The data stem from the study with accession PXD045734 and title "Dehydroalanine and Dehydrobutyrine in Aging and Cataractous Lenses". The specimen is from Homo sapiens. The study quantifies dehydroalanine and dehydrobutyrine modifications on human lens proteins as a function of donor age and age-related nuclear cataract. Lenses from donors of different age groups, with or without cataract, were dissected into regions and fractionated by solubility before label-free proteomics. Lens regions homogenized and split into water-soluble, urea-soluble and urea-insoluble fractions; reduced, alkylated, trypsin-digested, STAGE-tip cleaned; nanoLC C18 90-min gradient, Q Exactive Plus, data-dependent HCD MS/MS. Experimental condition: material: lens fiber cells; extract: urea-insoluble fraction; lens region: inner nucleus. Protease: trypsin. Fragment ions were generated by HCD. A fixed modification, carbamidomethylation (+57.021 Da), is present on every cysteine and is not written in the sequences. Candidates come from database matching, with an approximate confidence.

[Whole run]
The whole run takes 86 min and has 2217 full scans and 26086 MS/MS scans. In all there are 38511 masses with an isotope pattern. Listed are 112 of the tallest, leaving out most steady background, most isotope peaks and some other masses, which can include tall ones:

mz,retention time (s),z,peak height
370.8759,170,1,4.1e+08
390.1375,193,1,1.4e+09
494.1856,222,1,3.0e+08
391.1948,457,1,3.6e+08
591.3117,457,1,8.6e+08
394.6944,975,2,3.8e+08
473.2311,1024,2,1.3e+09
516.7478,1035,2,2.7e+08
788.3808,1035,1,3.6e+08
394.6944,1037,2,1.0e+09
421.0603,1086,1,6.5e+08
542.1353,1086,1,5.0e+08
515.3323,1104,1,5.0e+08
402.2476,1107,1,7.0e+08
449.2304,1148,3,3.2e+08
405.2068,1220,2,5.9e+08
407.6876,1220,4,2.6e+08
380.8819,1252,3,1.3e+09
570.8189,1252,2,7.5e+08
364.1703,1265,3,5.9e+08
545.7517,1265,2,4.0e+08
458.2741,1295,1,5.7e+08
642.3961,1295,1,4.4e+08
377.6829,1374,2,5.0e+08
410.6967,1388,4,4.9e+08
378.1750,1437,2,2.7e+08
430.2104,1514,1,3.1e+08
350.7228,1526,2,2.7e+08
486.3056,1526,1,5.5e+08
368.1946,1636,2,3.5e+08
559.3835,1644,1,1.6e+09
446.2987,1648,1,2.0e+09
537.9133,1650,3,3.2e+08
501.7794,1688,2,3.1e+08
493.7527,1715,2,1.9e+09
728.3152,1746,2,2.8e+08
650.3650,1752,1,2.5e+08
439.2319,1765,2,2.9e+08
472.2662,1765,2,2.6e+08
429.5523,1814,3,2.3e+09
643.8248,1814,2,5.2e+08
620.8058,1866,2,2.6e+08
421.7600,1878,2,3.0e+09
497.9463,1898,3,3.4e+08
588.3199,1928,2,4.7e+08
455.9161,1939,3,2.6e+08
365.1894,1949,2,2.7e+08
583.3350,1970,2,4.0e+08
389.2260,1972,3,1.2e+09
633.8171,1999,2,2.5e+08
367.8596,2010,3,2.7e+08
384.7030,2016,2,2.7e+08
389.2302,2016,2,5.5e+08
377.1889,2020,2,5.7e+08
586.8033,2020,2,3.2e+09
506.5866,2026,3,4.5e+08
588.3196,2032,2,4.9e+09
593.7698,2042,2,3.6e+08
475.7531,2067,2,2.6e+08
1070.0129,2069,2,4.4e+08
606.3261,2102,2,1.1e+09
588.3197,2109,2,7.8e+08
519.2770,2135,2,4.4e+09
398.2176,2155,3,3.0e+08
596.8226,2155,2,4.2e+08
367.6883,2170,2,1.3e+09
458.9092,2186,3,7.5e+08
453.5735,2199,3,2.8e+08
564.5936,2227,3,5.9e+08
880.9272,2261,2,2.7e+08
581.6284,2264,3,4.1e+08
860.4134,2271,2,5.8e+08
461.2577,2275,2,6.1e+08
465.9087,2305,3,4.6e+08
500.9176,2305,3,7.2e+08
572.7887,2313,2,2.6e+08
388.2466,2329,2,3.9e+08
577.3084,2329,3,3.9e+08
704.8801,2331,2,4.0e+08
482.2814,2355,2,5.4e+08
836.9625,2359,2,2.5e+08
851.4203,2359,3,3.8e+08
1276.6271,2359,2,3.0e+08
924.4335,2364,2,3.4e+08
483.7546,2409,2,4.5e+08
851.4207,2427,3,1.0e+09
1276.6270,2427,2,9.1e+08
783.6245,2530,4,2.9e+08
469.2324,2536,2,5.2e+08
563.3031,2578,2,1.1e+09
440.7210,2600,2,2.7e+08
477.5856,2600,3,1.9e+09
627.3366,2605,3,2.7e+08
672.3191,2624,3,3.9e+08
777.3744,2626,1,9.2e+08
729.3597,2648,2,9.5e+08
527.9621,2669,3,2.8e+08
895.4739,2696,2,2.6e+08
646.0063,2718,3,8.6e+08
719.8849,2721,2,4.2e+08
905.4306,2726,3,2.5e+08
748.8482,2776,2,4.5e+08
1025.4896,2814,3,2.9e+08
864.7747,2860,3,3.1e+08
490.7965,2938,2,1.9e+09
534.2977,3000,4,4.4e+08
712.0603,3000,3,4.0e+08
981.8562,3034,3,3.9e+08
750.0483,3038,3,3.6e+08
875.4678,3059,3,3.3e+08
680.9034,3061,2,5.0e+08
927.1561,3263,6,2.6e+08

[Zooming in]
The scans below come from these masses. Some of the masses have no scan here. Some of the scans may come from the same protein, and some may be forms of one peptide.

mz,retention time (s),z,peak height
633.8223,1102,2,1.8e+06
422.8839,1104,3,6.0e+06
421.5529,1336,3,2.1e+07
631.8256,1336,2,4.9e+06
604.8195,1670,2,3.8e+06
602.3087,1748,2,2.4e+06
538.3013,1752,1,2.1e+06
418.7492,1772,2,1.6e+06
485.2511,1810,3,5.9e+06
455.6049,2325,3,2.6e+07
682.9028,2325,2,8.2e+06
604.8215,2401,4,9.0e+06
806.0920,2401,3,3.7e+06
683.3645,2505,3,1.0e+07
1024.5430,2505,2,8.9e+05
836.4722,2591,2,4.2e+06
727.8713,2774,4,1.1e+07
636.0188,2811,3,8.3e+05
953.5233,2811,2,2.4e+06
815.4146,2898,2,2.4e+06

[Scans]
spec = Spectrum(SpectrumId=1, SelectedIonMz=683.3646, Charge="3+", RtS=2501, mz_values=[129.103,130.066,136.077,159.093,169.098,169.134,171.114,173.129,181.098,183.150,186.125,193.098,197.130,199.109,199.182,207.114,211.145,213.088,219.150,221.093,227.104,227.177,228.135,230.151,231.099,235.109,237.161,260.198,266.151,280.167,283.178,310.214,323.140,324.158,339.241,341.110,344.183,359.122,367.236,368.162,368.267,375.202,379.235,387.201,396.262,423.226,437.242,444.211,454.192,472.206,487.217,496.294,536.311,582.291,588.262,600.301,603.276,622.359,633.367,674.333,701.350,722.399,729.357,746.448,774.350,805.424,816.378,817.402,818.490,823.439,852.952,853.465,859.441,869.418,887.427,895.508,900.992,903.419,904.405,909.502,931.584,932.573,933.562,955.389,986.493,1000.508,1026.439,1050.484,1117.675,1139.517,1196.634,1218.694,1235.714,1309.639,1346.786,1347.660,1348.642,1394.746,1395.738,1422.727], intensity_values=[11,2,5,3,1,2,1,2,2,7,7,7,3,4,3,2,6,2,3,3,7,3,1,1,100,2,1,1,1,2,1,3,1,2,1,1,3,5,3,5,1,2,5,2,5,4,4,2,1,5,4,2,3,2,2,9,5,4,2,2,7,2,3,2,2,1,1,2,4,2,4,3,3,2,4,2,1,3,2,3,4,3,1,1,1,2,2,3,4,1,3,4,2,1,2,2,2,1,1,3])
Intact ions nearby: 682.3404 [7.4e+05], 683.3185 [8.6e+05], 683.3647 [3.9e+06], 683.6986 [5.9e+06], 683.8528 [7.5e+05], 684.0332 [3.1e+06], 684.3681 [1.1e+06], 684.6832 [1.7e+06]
Possible peptides:
1. GKPLPEPVLWTKDGGELPD (0.99)
Protein: Cell adhesion molecule 2 (CADM2, Q8N3J6)
Ion assignments: 231.099 y2 | 344.183 y3 | 186.125 b2 | 283.178 b3 | 396.262 b4 | 622.359 b6 | 1218.694 b11 | 1346.786 b12 | 852.952 b16++ | 909.502 b17++ | 213.088 y2-H2O | 169.098 b2-NH3 | 266.151 b3-NH3 | 379.235 b4-NH3 | 900.992 b17-NH3++ | 368.267 a4 | 310.214 PVL internal | 324.158 PEP internal | 339.241 KPL internal | 359.122 DGGE internal | 423.226 PEPV internal | 437.242 PLPE internal | 496.294 PVLW internal | 536.311 PEPVL internal | 633.367 PLPEPV internal | 159.093 imm W

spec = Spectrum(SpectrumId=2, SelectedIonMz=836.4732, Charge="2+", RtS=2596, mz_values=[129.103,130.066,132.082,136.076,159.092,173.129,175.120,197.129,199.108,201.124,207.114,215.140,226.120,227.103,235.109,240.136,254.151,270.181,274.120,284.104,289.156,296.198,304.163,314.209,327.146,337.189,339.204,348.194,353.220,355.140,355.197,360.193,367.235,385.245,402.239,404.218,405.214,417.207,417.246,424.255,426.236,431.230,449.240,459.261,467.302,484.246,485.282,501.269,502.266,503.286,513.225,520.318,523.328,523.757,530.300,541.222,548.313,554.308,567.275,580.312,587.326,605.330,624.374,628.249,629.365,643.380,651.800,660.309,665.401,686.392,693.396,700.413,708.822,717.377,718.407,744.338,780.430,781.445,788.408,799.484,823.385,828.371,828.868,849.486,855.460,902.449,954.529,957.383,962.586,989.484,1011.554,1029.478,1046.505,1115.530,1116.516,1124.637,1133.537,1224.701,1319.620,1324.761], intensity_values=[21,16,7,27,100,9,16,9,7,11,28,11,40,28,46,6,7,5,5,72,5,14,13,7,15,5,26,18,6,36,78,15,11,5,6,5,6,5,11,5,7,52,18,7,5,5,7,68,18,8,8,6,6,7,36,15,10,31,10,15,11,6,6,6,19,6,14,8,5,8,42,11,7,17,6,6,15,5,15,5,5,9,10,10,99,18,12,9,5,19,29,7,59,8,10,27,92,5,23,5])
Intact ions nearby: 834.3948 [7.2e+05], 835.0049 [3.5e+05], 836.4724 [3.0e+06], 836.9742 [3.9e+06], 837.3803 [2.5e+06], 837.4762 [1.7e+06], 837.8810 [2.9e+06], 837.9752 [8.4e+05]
Possible peptides:
1. AYLTVLGVPEKPQISG (0.99)
Protein: Cell adhesion molecule 2 (CADM2, Q8N3J6)
Ion assignments: 404.218 y4 | 501.269 y5 | 629.365 y6 | 855.460 y8 | 954.529 y9 | 1011.554 y10 | 1124.637 y11 | 1324.761 y13 | 235.109 b2 | 348.194 b3 | 449.240 b4 | 548.313 b5 | 484.246 y5-NH3 | 554.308 y11-NH3++ | 431.230 b4-H2O | 530.300 b5-H2O | 643.380 b6-H2O | 700.413 b7-H2O | 207.114 a2 | 520.318 a5 | 254.151 GVP internal | 270.181 VLG internal | 296.198 LTV-H2O internal | 314.209 LTV internal | 337.189 PEK-H2O internal | 339.204 PQI internal | 355.197 PEK internal | 367.235 LGVP internal | 426.236 PQIS internal | 467.302 KPQI internal | 580.312 PEKPQ internal | 693.396 PEKPQI internal | 136.076 imm Y

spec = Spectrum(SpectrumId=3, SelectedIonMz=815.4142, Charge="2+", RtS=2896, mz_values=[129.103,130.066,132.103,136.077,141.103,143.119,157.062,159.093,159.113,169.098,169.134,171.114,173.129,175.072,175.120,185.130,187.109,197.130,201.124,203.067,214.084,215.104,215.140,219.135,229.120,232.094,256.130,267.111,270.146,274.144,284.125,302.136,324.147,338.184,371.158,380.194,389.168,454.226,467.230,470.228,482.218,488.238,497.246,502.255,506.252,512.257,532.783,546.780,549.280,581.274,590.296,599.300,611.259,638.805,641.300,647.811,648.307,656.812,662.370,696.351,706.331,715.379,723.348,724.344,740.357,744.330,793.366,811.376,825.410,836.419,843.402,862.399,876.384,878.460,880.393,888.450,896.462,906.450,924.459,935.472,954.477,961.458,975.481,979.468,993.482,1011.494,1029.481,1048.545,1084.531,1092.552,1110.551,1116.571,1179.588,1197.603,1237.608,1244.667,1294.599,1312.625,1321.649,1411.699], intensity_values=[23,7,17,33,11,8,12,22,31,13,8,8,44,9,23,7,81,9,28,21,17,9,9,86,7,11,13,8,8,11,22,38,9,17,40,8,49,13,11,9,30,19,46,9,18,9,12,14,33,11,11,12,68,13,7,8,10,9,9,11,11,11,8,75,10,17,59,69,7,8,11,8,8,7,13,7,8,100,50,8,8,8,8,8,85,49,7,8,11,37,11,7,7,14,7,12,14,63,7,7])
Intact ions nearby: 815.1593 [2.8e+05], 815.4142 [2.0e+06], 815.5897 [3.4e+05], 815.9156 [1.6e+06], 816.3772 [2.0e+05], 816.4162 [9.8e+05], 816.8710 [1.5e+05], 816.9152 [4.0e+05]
Possible peptides:
1. ASWHELSISVSDVSL (0.99)
Protein: Cell adhesion molecule 2 (CADM2, Q8N3J6)
Ion assignments: 132.103 y1 | 219.135 y2 | 482.218 b4 | 611.259 b5 | 724.344 b6 | 811.376 b7 | 924.459 b8 | 1011.494 b9 | 506.252 b9++ | 1110.551 b10 | 1197.603 b11 | 599.300 b11++ | 1312.625 b12 | 656.812 b12++ | 1411.699 b13 | 201.124 y2-H2O | 502.255 y5-H2O | 706.331 b6-H2O | 793.366 b7-H2O | 906.450 b8-H2O | 993.482 b9-H2O | 497.246 b9-H2O++ | 1092.552 b10-H2O | 546.780 b10-H2O++ | 1179.588 b11-H2O | 590.296 b11-H2O++ | 1294.599 b12-H2O | 647.811 b12-H2O++ | 696.351 a6 | 896.462 a8 | 159.113 SV-CO internal | 169.098 SV-H2O internal | 175.072 SD-CO internal | 187.109 SV internal | 203.067 SD internal | 215.104 DV internal | 267.111 HE internal | 284.125 VSD-H2O internal | 302.136 VSD internal | 324.147 WH internal | 380.194 HEL internal | 389.168 SVSD internal | 467.230 HELS internal | 159.093 imm W | 648.307 b12-H2O++ iso1

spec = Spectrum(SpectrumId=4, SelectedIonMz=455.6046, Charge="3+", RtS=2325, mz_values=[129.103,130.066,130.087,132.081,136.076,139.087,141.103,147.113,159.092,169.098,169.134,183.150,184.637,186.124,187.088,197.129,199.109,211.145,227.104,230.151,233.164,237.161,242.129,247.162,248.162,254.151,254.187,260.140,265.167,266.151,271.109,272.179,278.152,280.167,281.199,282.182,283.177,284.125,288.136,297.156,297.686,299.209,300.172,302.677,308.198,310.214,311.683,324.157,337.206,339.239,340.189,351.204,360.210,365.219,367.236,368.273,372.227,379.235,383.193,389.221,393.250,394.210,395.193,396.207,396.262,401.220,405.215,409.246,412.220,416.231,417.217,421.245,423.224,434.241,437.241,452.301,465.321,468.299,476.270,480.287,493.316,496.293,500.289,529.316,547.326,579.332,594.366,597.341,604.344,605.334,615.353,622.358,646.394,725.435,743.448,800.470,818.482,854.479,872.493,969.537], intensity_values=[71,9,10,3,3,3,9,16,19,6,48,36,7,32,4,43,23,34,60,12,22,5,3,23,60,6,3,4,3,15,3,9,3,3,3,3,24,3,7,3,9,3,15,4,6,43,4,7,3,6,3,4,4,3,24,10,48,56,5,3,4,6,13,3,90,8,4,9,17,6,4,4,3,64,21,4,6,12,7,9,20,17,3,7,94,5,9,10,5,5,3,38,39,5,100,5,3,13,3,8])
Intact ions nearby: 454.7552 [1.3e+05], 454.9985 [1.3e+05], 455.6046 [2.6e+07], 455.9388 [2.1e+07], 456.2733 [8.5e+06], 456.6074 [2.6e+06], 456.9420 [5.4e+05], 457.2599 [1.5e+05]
Compared with scan 1, this peptide measures about 683.28 Da lighter. Recurring here: that scan's b2, b3, b4 and b6.
Possible peptides:
1. GKPLPEPVLWTK (0.99)
Protein: Cell adhesion molecule 2 (CADM2, Q8N3J6)
Ion assignments: 147.113 y1 | 248.162 y2 | 434.241 y3 | 547.326 y4 | 646.394 y5 | 743.448 y6 | 372.227 y6++ | 872.493 y7 | 969.537 y8 | 186.124 b2 | 283.177 b3 | 396.262 b4 | 493.316 b5 | 247.162 b5++ | 622.358 b6 | 311.683 b6++ | 360.210 b7++ | 818.482 b8 | 129.103 y1-H2O | 130.087 y1-NH3 | 230.151 y2-H2O | 416.231 y3-H2O | 417.217 y3-NH3 | 529.316 y4-H2O | 725.435 y6-H2O | 854.479 y7-H2O | 476.270 y8-H2O++ | 169.098 b2-NH3 | 265.167 b3-H2O | 266.151 b3-NH3 | 379.235 b4-NH3 | 604.344 b6-H2O | 605.334 b6-NH3 | 302.677 b6-H2O++ | 351.204 b7-H2O++ | 800.470 b8-H2O | 465.321 a5 | 594.366 a6 | 169.134 PV-CO internal | 183.150 PL-CO internal | 197.129 PV internal | 199.109 PE-CO internal | 211.145 PL internal | 227.104 PE internal | 260.140 WT-CO internal | 272.179 LW-CO internal | 288.136 WT internal | 300.172 LW internal | 308.198 PLP internal | 310.214 PVL internal | 324.157 PEP internal | 339.239 KPL internal | 340.189 LPE internal | 401.220 LWT internal | 423.224 PEPV internal | 437.241 PLPE internal | 496.293 PVLW internal | 500.289 VLWT internal | 597.341 PVLWT internal | 159.092 imm W

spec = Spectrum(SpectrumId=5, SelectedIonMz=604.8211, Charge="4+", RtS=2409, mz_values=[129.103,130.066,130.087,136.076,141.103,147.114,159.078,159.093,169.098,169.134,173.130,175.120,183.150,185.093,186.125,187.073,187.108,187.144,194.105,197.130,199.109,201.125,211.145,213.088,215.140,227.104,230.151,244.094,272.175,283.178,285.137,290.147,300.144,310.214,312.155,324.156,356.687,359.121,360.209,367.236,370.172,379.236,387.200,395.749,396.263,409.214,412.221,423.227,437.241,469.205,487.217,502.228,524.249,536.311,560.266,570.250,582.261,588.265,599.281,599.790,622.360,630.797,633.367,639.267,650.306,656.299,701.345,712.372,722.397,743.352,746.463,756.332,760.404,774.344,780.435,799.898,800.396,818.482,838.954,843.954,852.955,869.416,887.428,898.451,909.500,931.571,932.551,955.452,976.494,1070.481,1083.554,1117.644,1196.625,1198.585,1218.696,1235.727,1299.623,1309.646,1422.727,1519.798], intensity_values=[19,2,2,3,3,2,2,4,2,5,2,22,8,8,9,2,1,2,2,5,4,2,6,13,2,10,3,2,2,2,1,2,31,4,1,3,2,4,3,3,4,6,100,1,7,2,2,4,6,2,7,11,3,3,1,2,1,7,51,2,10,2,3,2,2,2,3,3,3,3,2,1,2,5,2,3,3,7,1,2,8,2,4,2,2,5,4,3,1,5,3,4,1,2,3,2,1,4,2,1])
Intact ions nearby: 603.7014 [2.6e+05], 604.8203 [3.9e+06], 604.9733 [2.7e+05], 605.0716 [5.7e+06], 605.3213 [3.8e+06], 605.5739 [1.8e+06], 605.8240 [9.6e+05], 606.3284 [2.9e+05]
Compared with scan 1, this peptide measures about 368.18 Da heavier. Shared peaks include that scan's b2, b3, b4, b6, b11, b16++ and b17++. Shifted by that mass: that scan's y2 to 599.281 (y5 here), y3 to 712.372 (y6 here).
Possible peptides:
1. GKPLPEPVLWTKDGGELPDPDR (0.99)
Protein: Cell adhesion molecule 2 (CADM2, Q8N3J6)
Ion assignments: 175.120 y1 | 290.147 y2 | 387.200 y3 | 194.105 y3++ | 502.228 y4 | 599.281 y5 | 300.144 y5++ | 712.372 y6 | 356.687 y6++ | 955.452 y9 | 1070.481 y10 | 1198.585 y11 | 599.790 y11++ | 1299.623 y12 | 743.352 y13++ | 799.898 y14++ | 186.125 b2 | 283.178 b3 | 396.263 b4 | 622.360 b6 | 360.209 b7++ | 818.482 b8 | 931.571 b9 | 1117.644 b10 | 1218.696 b11 | 852.955 b16++ | 909.500 b17++ | 370.172 y3-NH3 | 169.098 b2-NH3 | 379.236 b4-NH3 | 843.954 b16-H2O++ | 159.078 GE-CO internal | 169.134 PV-CO internal | 183.150 PL-CO internal | 185.093 PD-CO internal | 187.073 GE internal | 197.130 PV internal | 199.109 PE-CO internal | 211.145 PL internal | 213.088 PD internal | 227.104 PE internal | 230.151 TK internal | 244.094 GGE internal | 310.214 PVL internal | 324.156 PEP internal | 359.121 DGGE internal | 423.227 PEPV internal | 437.241 PLPE internal | 536.311 PEPVL internal | 633.367 PLPEPV internal | 159.093 imm W | 800.396 y14++ iso1

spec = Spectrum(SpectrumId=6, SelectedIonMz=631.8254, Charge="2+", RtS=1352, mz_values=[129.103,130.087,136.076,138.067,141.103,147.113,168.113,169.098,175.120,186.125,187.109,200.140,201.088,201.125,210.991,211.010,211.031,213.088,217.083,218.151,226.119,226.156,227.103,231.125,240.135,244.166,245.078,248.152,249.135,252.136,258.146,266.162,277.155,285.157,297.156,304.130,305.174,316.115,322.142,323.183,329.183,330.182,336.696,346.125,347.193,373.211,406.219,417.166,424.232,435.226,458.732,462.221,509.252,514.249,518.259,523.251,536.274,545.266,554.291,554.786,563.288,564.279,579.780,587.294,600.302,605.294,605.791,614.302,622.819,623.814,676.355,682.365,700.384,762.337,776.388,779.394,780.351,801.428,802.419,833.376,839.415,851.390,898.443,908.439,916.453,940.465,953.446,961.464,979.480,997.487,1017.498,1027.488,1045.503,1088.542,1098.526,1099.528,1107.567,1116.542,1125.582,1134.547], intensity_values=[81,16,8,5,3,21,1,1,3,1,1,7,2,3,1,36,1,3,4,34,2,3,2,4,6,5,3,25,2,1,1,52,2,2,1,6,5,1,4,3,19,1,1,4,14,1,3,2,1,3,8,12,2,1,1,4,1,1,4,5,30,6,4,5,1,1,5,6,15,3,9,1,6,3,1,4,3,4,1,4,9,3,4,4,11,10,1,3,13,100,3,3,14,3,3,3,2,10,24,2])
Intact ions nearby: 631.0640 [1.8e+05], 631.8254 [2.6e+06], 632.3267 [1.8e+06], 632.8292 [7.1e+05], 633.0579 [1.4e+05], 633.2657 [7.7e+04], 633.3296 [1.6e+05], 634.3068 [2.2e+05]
Possible peptides:
1. HKGTYLTN[+0.9840]EAK (0.99)
Protein: Cell adhesion molecule 2 (CADM2, Q8N3J6)
Ion assignments: 147.113 y1 | 218.151 y2 | 347.193 y3 | 462.221 y4 | 676.355 y6 | 839.415 y7 | 940.465 y8 | 997.487 y9 | 1125.582 y10 | 563.288 y10++ | 266.162 b2 | 323.183 b3 | 424.232 b4 | 587.294 b5 | 700.384 b6 | 801.428 b7 | 916.453 b8 | 458.732 b8++ | 1045.503 b9 | 523.251 b9++ | 1116.542 b10 | 129.103 y1-H2O | 130.087 y1-NH3 | 200.140 y2-H2O | 201.125 y2-NH3 | 329.183 y3-H2O | 545.266 y5-H2O | 979.480 y9-H2O | 1107.567 y10-H2O | 554.291 y10-H2O++ | 554.786 y10-NH3++ | 248.152 b2-H2O | 249.135 b2-NH3 | 305.174 b3-H2O | 406.219 b4-H2O | 682.365 b6-H2O | 898.443 b8-H2O | 1027.488 b9-H2O | 514.249 b9-H2O++ | 1098.526 b10-H2O | 1017.498 a9 | 1088.542 a10 | 622.819 parent-H2O++ | 186.125 KG internal | 201.088 EA internal | 217.083 TN[+0.9840] internal | 245.078 N[+0.9840]E internal | 277.155 YL internal | 304.130 GTY-H2O internal | 316.115 N[+0.9840]EA internal | 322.142 GTY internal | 346.125 TN[+0.9840]E internal | 417.166 TN[+0.9840]EA internal | 435.226 GTYL internal | 136.076 imm Y | 1099.528 b10-H2O iso1

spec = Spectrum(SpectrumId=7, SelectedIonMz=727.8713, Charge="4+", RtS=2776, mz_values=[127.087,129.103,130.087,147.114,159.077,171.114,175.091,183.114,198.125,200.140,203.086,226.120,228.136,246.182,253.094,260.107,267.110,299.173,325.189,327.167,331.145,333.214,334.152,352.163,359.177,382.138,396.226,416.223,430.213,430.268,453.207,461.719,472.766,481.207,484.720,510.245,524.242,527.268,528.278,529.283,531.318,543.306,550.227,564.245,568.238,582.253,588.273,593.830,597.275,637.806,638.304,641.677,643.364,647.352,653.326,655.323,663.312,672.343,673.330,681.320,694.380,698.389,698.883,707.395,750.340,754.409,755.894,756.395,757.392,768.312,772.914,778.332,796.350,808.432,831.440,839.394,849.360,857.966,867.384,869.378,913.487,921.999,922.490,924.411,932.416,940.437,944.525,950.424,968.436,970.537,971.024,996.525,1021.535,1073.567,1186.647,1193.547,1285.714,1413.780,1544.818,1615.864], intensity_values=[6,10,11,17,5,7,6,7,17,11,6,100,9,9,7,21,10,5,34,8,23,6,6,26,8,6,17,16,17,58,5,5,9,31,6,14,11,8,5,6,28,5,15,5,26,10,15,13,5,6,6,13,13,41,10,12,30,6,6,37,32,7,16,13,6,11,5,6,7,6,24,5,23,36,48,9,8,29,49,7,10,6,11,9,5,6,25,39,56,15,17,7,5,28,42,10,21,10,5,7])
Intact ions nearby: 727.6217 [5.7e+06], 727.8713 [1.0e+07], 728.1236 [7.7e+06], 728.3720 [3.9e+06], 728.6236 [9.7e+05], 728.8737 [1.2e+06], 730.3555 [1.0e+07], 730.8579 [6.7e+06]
Possible peptides:
1. VDHESLN[+0.9840]ATPQVAMQVLEIHYTPSVK as its M+1 isotope (0.90)
Protein: Cell adhesion molecule 2 (CADM2, Q8N3J6)
Ion assignments: 147.114 y1 | 246.182 y2 | 333.214 y3 | 430.268 y4 | 531.318 y5 | 694.380 y6 | 831.440 y7 | 416.223 y7++ | 944.525 y8 | 472.766 y8++ | 1073.567 y9 | 1186.647 y10 | 593.830 y10++ | 396.226 y10+++ | 1285.714 y11 | 643.364 y11++ | 1413.780 y12 | 707.395 y12++ | 1544.818 y13 | 772.914 y13++ | 1615.864 y14 | 808.432 y14++ | 857.966 y15++ | 921.999 y16++ | 647.352 y17+++ | 352.163 b3 | 481.207 b4 | 568.238 b5 | 681.320 b6 | 796.350 b7 | 867.384 b8 | 968.436 b9 | 484.720 b9++ | 1193.547 b11 | 597.275 b11++ | 129.103 y1-H2O | 130.087 y1-NH3 | 528.278 y9-H2O++ | 698.389 y12-H2O++ | 698.883 y12-NH3++ | 913.487 y16-NH3++ | 334.152 b3-H2O | 550.227 b5-H2O | 663.312 b6-H2O | 950.424 b9-H2O | 524.242 b10-H2O++ | 588.273 b11-H2O++ | 637.806 b12-H2O++ | 638.304 b12-NH3++ | 673.330 b13-H2O++ | 653.326 a6 | 839.394 a8 | 940.437 a9 | 171.114 VA internal | 175.091 AM-CO internal | 198.125 PQ-CO internal | 200.140 QV-CO internal | 203.086 AM internal | 226.120 PQ internal | 228.136 QV internal | 253.094 DH internal | 260.107 MQ internal | 267.110 HE internal | 299.173 QVA internal | 325.189 PQV internal | 327.167 TPQ internal | 331.145 AMQ internal | 359.177 MQV internal | 382.138 DHE internal | 430.213 QVAM internal | 527.268 PQVAM internal | 655.323 PQVAMQ internal

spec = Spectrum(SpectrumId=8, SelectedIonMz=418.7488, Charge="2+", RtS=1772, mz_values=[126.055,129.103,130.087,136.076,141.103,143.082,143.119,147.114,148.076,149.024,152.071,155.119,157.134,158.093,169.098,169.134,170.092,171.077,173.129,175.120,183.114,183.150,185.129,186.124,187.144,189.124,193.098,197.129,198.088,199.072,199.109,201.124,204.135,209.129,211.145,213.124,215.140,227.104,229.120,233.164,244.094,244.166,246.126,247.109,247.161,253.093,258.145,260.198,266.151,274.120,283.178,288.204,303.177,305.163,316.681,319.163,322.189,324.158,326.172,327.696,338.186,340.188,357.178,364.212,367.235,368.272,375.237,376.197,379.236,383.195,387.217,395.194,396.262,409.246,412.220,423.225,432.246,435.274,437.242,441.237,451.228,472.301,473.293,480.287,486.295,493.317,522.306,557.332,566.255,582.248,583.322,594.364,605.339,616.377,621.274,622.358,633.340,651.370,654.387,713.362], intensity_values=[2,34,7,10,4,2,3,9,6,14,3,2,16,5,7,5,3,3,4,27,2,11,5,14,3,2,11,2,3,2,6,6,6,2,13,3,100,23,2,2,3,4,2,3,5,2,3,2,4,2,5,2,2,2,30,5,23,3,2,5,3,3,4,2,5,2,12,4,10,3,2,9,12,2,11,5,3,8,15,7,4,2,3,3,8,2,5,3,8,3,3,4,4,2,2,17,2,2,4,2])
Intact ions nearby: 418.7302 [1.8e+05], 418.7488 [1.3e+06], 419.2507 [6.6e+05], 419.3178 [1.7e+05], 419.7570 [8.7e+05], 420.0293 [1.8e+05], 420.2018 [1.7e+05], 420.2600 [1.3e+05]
Relative to scan 4, this peptide measures about 528.31 Da lighter. Recurring here: scan 4's b2, b3, b4, b5, b5++ and b6. Moved by the same mass: scan 4's y6 to 215.140 (y2 here), y8 to 441.237 (y4 here).
Possible peptides:
1. GKPLPEPV (0.90)
Protein: Cell adhesion molecule 2 (CADM2, Q8N3J6)
Ion assignments: 215.140 y2 | 441.237 y4 | 651.370 y6 | 186.124 b2 | 283.178 b3 | 396.262 b4 | 493.317 b5 | 247.161 b5++ | 622.358 b6 | 197.129 y2-H2O | 326.172 y3-H2O | 423.225 y4-H2O | 169.098 b2-NH3 | 266.151 b3-NH3 | 379.236 b4-NH3 | 594.364 a6 | 324.158 PEP internal | 340.188 LPE internal | 437.242 PLPE internal

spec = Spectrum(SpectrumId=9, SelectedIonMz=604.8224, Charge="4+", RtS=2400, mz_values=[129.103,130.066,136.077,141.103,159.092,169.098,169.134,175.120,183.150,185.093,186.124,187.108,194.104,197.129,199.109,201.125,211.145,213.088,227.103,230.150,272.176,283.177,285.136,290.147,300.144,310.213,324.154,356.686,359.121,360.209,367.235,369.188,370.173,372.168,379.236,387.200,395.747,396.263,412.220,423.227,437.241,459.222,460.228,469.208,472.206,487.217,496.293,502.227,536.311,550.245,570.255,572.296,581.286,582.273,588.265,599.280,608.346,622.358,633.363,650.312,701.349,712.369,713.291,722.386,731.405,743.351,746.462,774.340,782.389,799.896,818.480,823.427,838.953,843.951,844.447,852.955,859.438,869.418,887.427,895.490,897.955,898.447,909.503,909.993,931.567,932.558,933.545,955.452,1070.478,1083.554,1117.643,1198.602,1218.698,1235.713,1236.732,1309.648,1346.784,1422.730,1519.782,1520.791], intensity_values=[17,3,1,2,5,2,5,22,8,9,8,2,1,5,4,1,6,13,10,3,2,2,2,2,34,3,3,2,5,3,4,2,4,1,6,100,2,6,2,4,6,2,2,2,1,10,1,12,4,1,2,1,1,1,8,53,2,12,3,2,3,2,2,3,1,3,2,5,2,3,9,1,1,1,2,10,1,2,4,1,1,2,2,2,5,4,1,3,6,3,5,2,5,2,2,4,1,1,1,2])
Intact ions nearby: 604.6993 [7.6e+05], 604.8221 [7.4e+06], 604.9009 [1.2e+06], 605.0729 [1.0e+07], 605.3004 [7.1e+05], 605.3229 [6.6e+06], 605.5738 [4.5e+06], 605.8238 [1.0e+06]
Same precursor as scan 5 and at about the same time. Recurring here: scan 5's y5, y5++, y6, y6++, y9, y10, y13++ and y14++.
Possible peptides:
1. GKPLPEPVLWTKDGGELPDPDR (0.99)
Protein: Cell adhesion molecule 2 (CADM2, Q8N3J6)
Ion assignments: 175.120 y1 | 290.147 y2 | 387.200 y3 | 194.104 y3++ | 502.227 y4 | 599.280 y5 | 300.144 y5++ | 712.369 y6 | 356.686 y6++ | 955.452 y9 | 1070.478 y10 | 650.312 y12++ | 743.351 y13++ | 799.896 y14++ | 897.955 y16++ | 186.124 b2 | 283.177 b3 | 396.263 b4 | 622.358 b6 | 360.209 b7++ | 818.480 b8 | 931.567 b9 | 1117.643 b10 | 1218.698 b11 | 1346.784 b12 | 731.405 b13++ | 852.955 b16++ | 909.503 b17++ | 369.188 y3-H2O | 370.173 y3-NH3 | 169.098 b2-NH3 | 379.236 b4-NH3 | 843.951 b16-H2O++ | 844.447 b16-NH3++ | 169.134 PV-CO internal | 183.150 PL-CO internal | 185.093 PD-CO internal | 197.129 PV internal | 199.109 PE-CO internal | 211.145 PL internal | 213.088 PD internal | 227.103 PE internal | 230.150 TK internal | 310.213 PVL internal | 324.154 PEP internal | 359.121 DGGE internal | 423.227 PEPV internal | 437.241 PLPE internal | 496.293 PVLW internal | 536.311 PEPVL internal | 633.363 PLPEPV internal | 722.386 PEPVLW internal | 159.092 imm W

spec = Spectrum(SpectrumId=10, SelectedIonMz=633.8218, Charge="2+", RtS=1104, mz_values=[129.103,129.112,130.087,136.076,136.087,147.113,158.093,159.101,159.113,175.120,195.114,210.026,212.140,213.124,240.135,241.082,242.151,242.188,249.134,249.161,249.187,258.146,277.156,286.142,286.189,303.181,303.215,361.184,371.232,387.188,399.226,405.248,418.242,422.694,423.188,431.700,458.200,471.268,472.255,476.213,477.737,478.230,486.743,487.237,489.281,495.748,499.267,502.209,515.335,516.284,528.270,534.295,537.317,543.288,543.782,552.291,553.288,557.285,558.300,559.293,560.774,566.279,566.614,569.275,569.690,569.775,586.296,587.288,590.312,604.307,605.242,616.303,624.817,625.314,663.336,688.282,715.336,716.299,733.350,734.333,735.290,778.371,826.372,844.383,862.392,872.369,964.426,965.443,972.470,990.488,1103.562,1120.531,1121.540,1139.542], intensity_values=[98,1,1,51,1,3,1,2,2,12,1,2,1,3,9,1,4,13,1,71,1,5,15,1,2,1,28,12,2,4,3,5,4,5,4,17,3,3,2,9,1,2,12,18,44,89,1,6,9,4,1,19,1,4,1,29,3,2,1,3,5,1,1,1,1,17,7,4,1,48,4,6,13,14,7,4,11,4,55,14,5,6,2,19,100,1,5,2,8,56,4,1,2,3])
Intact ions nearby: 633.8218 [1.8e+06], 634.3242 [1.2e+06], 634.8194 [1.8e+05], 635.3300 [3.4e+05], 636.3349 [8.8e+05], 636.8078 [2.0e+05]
Possible peptides:
1. YLKEEDAN[+0.9840]RK (0.99)
Protein: Cell adhesion molecule 2 (CADM2, Q8N3J6)
Ion assignments: 147.113 y1 | 303.215 y2 | 418.242 y3 | 489.281 y4 | 604.307 y5 | 733.350 y6 | 862.392 y7 | 431.700 y7++ | 990.488 y8 | 495.748 y8++ | 552.291 y9++ | 277.156 b2 | 405.248 b3 | 534.295 b4 | 663.336 b5 | 778.371 b6 | 964.426 b8 | 1120.531 b9 | 560.774 b9++ | 129.103 y1-H2O | 130.087 y1-NH3 | 286.189 y2-NH3 | 471.268 y4-H2O | 472.255 y4-NH3 | 586.296 y5-H2O | 715.336 y6-H2O | 844.383 y7-H2O | 422.694 y7-H2O++ | 423.188 y7-NH3++ | 972.470 y8-H2O | 486.743 y8-H2O++ | 487.237 y8-NH3++ | 543.288 y9-H2O++ | 543.782 y9-NH3++ | 516.284 b4-H2O | 249.161 a2 | 624.817 parent-H2O++ | 625.314 parent-NH3++ | 240.135 KE-H2O internal | 242.188 LK internal | 258.146 KE internal | 371.232 LKE internal | 387.188 KEE internal | 458.200 DAN[+0.9840]R internal | 136.076 imm Y

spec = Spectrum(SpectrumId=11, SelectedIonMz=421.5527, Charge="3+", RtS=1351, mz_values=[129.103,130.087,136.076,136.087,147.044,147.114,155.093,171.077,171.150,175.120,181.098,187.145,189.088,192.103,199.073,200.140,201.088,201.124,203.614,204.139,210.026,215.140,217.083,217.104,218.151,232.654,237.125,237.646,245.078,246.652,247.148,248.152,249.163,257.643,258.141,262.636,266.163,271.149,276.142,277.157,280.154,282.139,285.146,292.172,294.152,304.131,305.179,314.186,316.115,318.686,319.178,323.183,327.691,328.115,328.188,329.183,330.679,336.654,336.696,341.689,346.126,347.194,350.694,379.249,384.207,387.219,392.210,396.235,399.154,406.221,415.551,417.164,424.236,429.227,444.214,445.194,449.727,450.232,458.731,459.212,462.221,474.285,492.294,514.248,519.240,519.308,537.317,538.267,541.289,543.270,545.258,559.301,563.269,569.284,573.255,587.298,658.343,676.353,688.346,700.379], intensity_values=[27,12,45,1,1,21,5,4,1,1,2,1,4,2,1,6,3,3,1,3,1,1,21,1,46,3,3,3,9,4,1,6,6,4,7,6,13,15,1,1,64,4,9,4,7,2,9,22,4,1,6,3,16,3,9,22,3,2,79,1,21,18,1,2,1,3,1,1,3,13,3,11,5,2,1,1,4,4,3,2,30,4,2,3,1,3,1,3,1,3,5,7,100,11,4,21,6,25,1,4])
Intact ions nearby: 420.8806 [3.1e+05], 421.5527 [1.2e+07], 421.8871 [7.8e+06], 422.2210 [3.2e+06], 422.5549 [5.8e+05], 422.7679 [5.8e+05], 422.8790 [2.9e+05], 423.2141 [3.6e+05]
The same neutral mass as scan 6, at another charge and at about the same time. Shared peaks include scan 6's b5, b6, b8++, y1, y2, y3, y4 and y6.
Possible peptides:
1. HKGTYLTN[+0.9840]EAK (0.99)
Protein: Cell adhesion molecule 2 (CADM2, Q8N3J6)
Ion assignments: 147.114 y1 | 218.151 y2 | 347.194 y3 | 462.221 y4 | 563.269 y5 | 282.139 y5++ | 676.353 y6 | 266.163 b2 | 323.183 b3 | 424.236 b4 | 587.298 b5 | 294.152 b5++ | 700.379 b6 | 350.694 b6++ | 458.731 b8++ | 129.103 y1-H2O | 130.087 y1-NH3 | 200.140 y2-H2O | 201.124 y2-NH3 | 329.183 y3-H2O | 444.214 y4-H2O | 445.194 y4-NH3 | 545.258 y5-H2O | 658.343 y6-H2O | 248.152 b2-H2O | 406.221 b4-H2O | 203.614 b4-H2O++ | 569.284 b5-H2O | 285.146 b5-H2O++ | 341.689 b6-H2O++ | 392.210 b7-H2O++ | 449.727 b8-H2O++ | 514.248 b9-H2O++ | 396.235 a4 | 559.301 a5 | 415.551 parent-H2O+++ | 187.145 LT-CO internal | 189.088 TN[+0.9840]-CO internal | 199.073 TN[+0.9840]-H2O internal | 201.088 EA internal | 215.140 LT internal | 217.083 TN[+0.9840] internal | 245.078 N[+0.9840]E internal | 249.163 YL-CO internal | 277.157 YL internal | 316.115 N[+0.9840]EA internal | 328.115 TN[+0.9840]E-H2O internal | 346.126 TN[+0.9840]E internal | 417.164 TN[+0.9840]EA internal | 459.212 LTN[+0.9840]E internal | 136.076 imm Y | 450.232 b8-H2O++ iso1

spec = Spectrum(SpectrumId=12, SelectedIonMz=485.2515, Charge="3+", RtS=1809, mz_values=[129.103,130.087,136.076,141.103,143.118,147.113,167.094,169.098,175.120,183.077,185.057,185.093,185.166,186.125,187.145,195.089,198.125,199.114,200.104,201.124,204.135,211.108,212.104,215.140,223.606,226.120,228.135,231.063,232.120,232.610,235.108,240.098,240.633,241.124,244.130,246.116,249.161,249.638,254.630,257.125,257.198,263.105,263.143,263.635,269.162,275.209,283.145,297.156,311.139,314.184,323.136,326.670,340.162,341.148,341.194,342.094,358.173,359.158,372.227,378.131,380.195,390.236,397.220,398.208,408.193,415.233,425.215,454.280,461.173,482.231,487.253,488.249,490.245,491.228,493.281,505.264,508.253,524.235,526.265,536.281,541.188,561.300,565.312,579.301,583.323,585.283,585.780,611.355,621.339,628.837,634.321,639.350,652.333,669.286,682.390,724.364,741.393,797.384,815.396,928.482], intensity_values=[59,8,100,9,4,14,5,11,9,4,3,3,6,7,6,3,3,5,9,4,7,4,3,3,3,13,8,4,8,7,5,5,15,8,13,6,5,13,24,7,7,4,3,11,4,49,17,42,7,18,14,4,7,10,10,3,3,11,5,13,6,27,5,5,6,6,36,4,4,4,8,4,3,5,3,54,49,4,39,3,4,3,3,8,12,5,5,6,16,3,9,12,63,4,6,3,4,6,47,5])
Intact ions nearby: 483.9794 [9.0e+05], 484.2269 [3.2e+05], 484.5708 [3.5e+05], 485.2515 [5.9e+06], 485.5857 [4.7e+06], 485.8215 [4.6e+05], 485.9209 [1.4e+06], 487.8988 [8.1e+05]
Possible peptides:
1. PAQQTLYFDDKK (0.99)
Protein: Cell adhesion molecule 2 (CADM2, Q8N3J6)
Ion assignments: 147.113 y1 | 275.209 y2 | 390.236 y3 | 505.264 y4 | 652.333 y5 | 326.670 y5++ | 815.396 y6 | 928.482 y7 | 579.301 y9++ | 169.098 b2 | 297.156 b3 | 425.215 b4 | 526.265 b5 | 639.350 b6 | 129.103 y1-H2O | 130.087 y1-NH3 | 257.198 y2-H2O | 372.227 y3-H2O | 487.253 y4-H2O | 244.130 y4-H2O++ | 634.321 y5-H2O | 797.384 y6-H2O | 508.253 b5-H2O | 621.339 b6-H2O | 141.103 a2 | 269.162 a3 | 397.220 a4 | 611.355 a6 | 187.145 TL-CO internal | 200.104 AQ internal | 215.140 TL internal | 231.063 DD internal | 235.108 FD-CO internal | 257.125 QQ internal | 263.105 FD internal | 283.145 YF-CO internal | 311.139 YF internal | 340.162 QQT-H2O internal | 358.173 QQT internal | 359.158 DDK internal | 378.131 FDD internal | 136.076 imm Y

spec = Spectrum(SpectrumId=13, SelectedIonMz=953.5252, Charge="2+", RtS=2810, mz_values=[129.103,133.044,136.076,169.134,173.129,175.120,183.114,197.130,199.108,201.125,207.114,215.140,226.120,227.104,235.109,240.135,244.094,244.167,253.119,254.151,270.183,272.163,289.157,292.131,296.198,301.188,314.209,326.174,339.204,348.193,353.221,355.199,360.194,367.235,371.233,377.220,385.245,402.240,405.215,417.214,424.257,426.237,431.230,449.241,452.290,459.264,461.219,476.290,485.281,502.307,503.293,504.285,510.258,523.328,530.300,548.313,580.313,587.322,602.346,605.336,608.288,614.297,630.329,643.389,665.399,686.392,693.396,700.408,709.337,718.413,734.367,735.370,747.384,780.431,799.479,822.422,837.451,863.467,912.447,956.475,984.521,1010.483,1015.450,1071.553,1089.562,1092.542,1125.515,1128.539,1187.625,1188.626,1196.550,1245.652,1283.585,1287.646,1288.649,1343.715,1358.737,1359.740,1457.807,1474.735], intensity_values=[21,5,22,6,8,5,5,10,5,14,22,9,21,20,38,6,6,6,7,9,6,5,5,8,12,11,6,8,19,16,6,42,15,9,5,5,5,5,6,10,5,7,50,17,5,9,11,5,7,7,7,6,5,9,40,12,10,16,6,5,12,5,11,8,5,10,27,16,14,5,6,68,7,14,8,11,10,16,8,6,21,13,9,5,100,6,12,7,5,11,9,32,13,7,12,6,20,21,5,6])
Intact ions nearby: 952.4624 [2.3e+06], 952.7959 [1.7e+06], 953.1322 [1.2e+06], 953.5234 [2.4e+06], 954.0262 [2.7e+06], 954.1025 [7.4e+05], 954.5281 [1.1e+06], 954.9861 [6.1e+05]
Compared with scan 2, this peptide measures about 234.10 Da heavier. The peaks in common include scan 2's b2, b3, b4 and b5. Shifted by that mass: scan 2's y5 to 735.370 (y7 here), y6 to 863.467 (y8 here), y8 to 1089.562 (y10 here), y9 to 1188.626 (y11 here), y10 to 1245.652 (y12 here).
Possible peptides:
1. AYLTVLGVPEKPQISGFS (0.99)
Protein: Cell adhesion molecule 2 (CADM2, Q8N3J6)
Ion assignments: 253.119 y2 | 510.258 y5 | 735.370 y7 | 863.467 y8 | 1089.562 y10 | 1188.626 y11 | 1245.652 y12 | 1358.737 y13 | 1457.807 y14 | 235.109 b2 | 348.193 b3 | 449.241 b4 | 548.313 b5 | 718.413 b7 | 292.131 y3-H2O | 1071.553 y10-H2O | 431.230 b4-H2O | 530.300 b5-H2O | 643.389 b6-H2O | 700.408 b7-H2O | 799.479 b8-H2O | 207.114 a2 | 169.134 VP-CO internal | 173.129 TV-CO internal | 183.114 TV-H2O internal | 197.130 VP internal | 199.108 PE-CO internal | 201.125 TV internal | 215.140 LT internal | 226.120 PQ internal | 227.104 PE internal | 254.151 GVP internal | 270.183 VLG internal | 296.198 LTV-H2O internal | 314.209 LTV internal | 326.174 VPE internal | 339.204 PQI internal | 355.199 PEK internal | 367.235 LGVP internal | 371.233 TVLG internal | 405.215 ISGF internal | 426.237 PQIS internal | 580.313 PEKPQ internal | 630.329 PQISGF internal | 693.396 PEKPQI internal | 136.076 imm Y | 1359.740 y13 iso1

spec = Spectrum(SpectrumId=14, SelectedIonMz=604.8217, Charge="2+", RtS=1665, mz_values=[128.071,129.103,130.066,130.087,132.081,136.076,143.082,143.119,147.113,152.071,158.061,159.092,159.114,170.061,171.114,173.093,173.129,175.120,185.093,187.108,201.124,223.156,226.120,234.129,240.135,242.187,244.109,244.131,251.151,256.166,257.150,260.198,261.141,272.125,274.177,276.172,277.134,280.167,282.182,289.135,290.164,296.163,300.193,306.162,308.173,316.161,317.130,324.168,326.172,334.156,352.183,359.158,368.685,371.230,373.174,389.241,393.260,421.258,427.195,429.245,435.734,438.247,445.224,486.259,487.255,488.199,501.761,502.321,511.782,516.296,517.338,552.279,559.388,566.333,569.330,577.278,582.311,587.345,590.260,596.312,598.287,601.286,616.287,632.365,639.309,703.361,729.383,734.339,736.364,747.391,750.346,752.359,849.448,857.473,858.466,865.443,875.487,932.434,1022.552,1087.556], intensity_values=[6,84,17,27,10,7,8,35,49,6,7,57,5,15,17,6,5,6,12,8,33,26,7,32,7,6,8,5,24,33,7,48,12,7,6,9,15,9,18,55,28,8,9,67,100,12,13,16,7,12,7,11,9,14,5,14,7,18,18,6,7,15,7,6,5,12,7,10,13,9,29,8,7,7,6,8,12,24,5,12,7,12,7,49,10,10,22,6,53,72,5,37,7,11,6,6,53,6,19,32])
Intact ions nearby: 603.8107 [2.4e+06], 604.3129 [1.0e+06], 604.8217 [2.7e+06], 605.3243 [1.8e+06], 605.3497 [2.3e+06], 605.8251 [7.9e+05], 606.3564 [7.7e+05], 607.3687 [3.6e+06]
Possible peptides:
1. WFKN[+0.9840]DKEIK (0.99)
Protein: Cell adhesion molecule 2 (CADM2, Q8N3J6)
Ion assignments: 147.113 y1 | 260.198 y2 | 389.241 y3 | 517.338 y4 | 632.365 y5 | 747.391 y6 | 875.487 y7 | 438.247 y7++ | 1022.552 y8 | 511.782 y8++ | 334.156 b2 | 577.278 b4 | 129.103 y1-H2O | 130.087 y1-NH3 | 242.187 y2-H2O | 371.230 y3-H2O | 308.173 y5-NH3++ | 729.383 y6-H2O | 857.473 y7-H2O | 858.466 y7-NH3 | 429.245 y7-H2O++ | 445.224 b3-NH3 | 306.162 a2 | 596.312 parent-NH3++ | 244.131 KN[+0.9840] internal | 276.172 FK internal | 359.158 KN[+0.9840]D internal | 373.174 DKE internal | 486.259 DKEI internal | 487.255 KN[+0.9840]DK internal | 488.199 N[+0.9840]DKE internal | 159.092 imm W

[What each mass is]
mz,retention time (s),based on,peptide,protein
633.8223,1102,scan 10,YLKEEDAN[+0.9840]RK,CADM2
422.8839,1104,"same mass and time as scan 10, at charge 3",YLKEEDAN[+0.9840]RK,CADM2
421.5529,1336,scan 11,HKGTYLTN[+0.9840]EAK,CADM2
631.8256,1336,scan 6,HKGTYLTN[+0.9840]EAK,CADM2
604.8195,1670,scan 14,WFKN[+0.9840]DKEIK,CADM2
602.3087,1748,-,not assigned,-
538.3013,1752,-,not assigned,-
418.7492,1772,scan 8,GKPLPEPV,CADM2
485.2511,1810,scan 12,PAQQTLYFDDKK,CADM2
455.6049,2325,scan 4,GKPLPEPVLWTK,CADM2
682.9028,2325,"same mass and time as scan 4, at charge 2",GKPLPEPVLWTK,CADM2
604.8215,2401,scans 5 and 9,GKPLPEPVLWTKDGGELPDPDR,CADM2
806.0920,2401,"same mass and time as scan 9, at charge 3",GKPLPEPVLWTKDGGELPDPDR,CADM2
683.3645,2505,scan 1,GKPLPEPVLWTKDGGELPD,CADM2
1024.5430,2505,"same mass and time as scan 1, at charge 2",GKPLPEPVLWTKDGGELPD,CADM2
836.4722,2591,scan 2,AYLTVLGVPEKPQISG,CADM2
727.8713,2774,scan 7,VDHESLN[+0.9840]ATPQVAMQVLEIHYTPSVK as its M+1 isotope,CADM2
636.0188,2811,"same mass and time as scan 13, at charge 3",AYLTVLGVPEKPQISGFS,CADM2
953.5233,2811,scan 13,AYLTVLGVPEKPQISGFS,CADM2
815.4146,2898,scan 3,ASWHELSISVSDVSL,CADM2

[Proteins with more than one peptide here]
- Scans 1, 2, 3, 4, 5, 6, 7, 8, 9, 10, 11, 12, 13 and 14: 12 peptides of Cell adhesion molecule 2 (CADM2, Q8N3J6). These scans cover residues 59-70, 82-96, 116-133, 159-167, 171-180, 205-230, 252-273 and 395-405 of its 435 residues.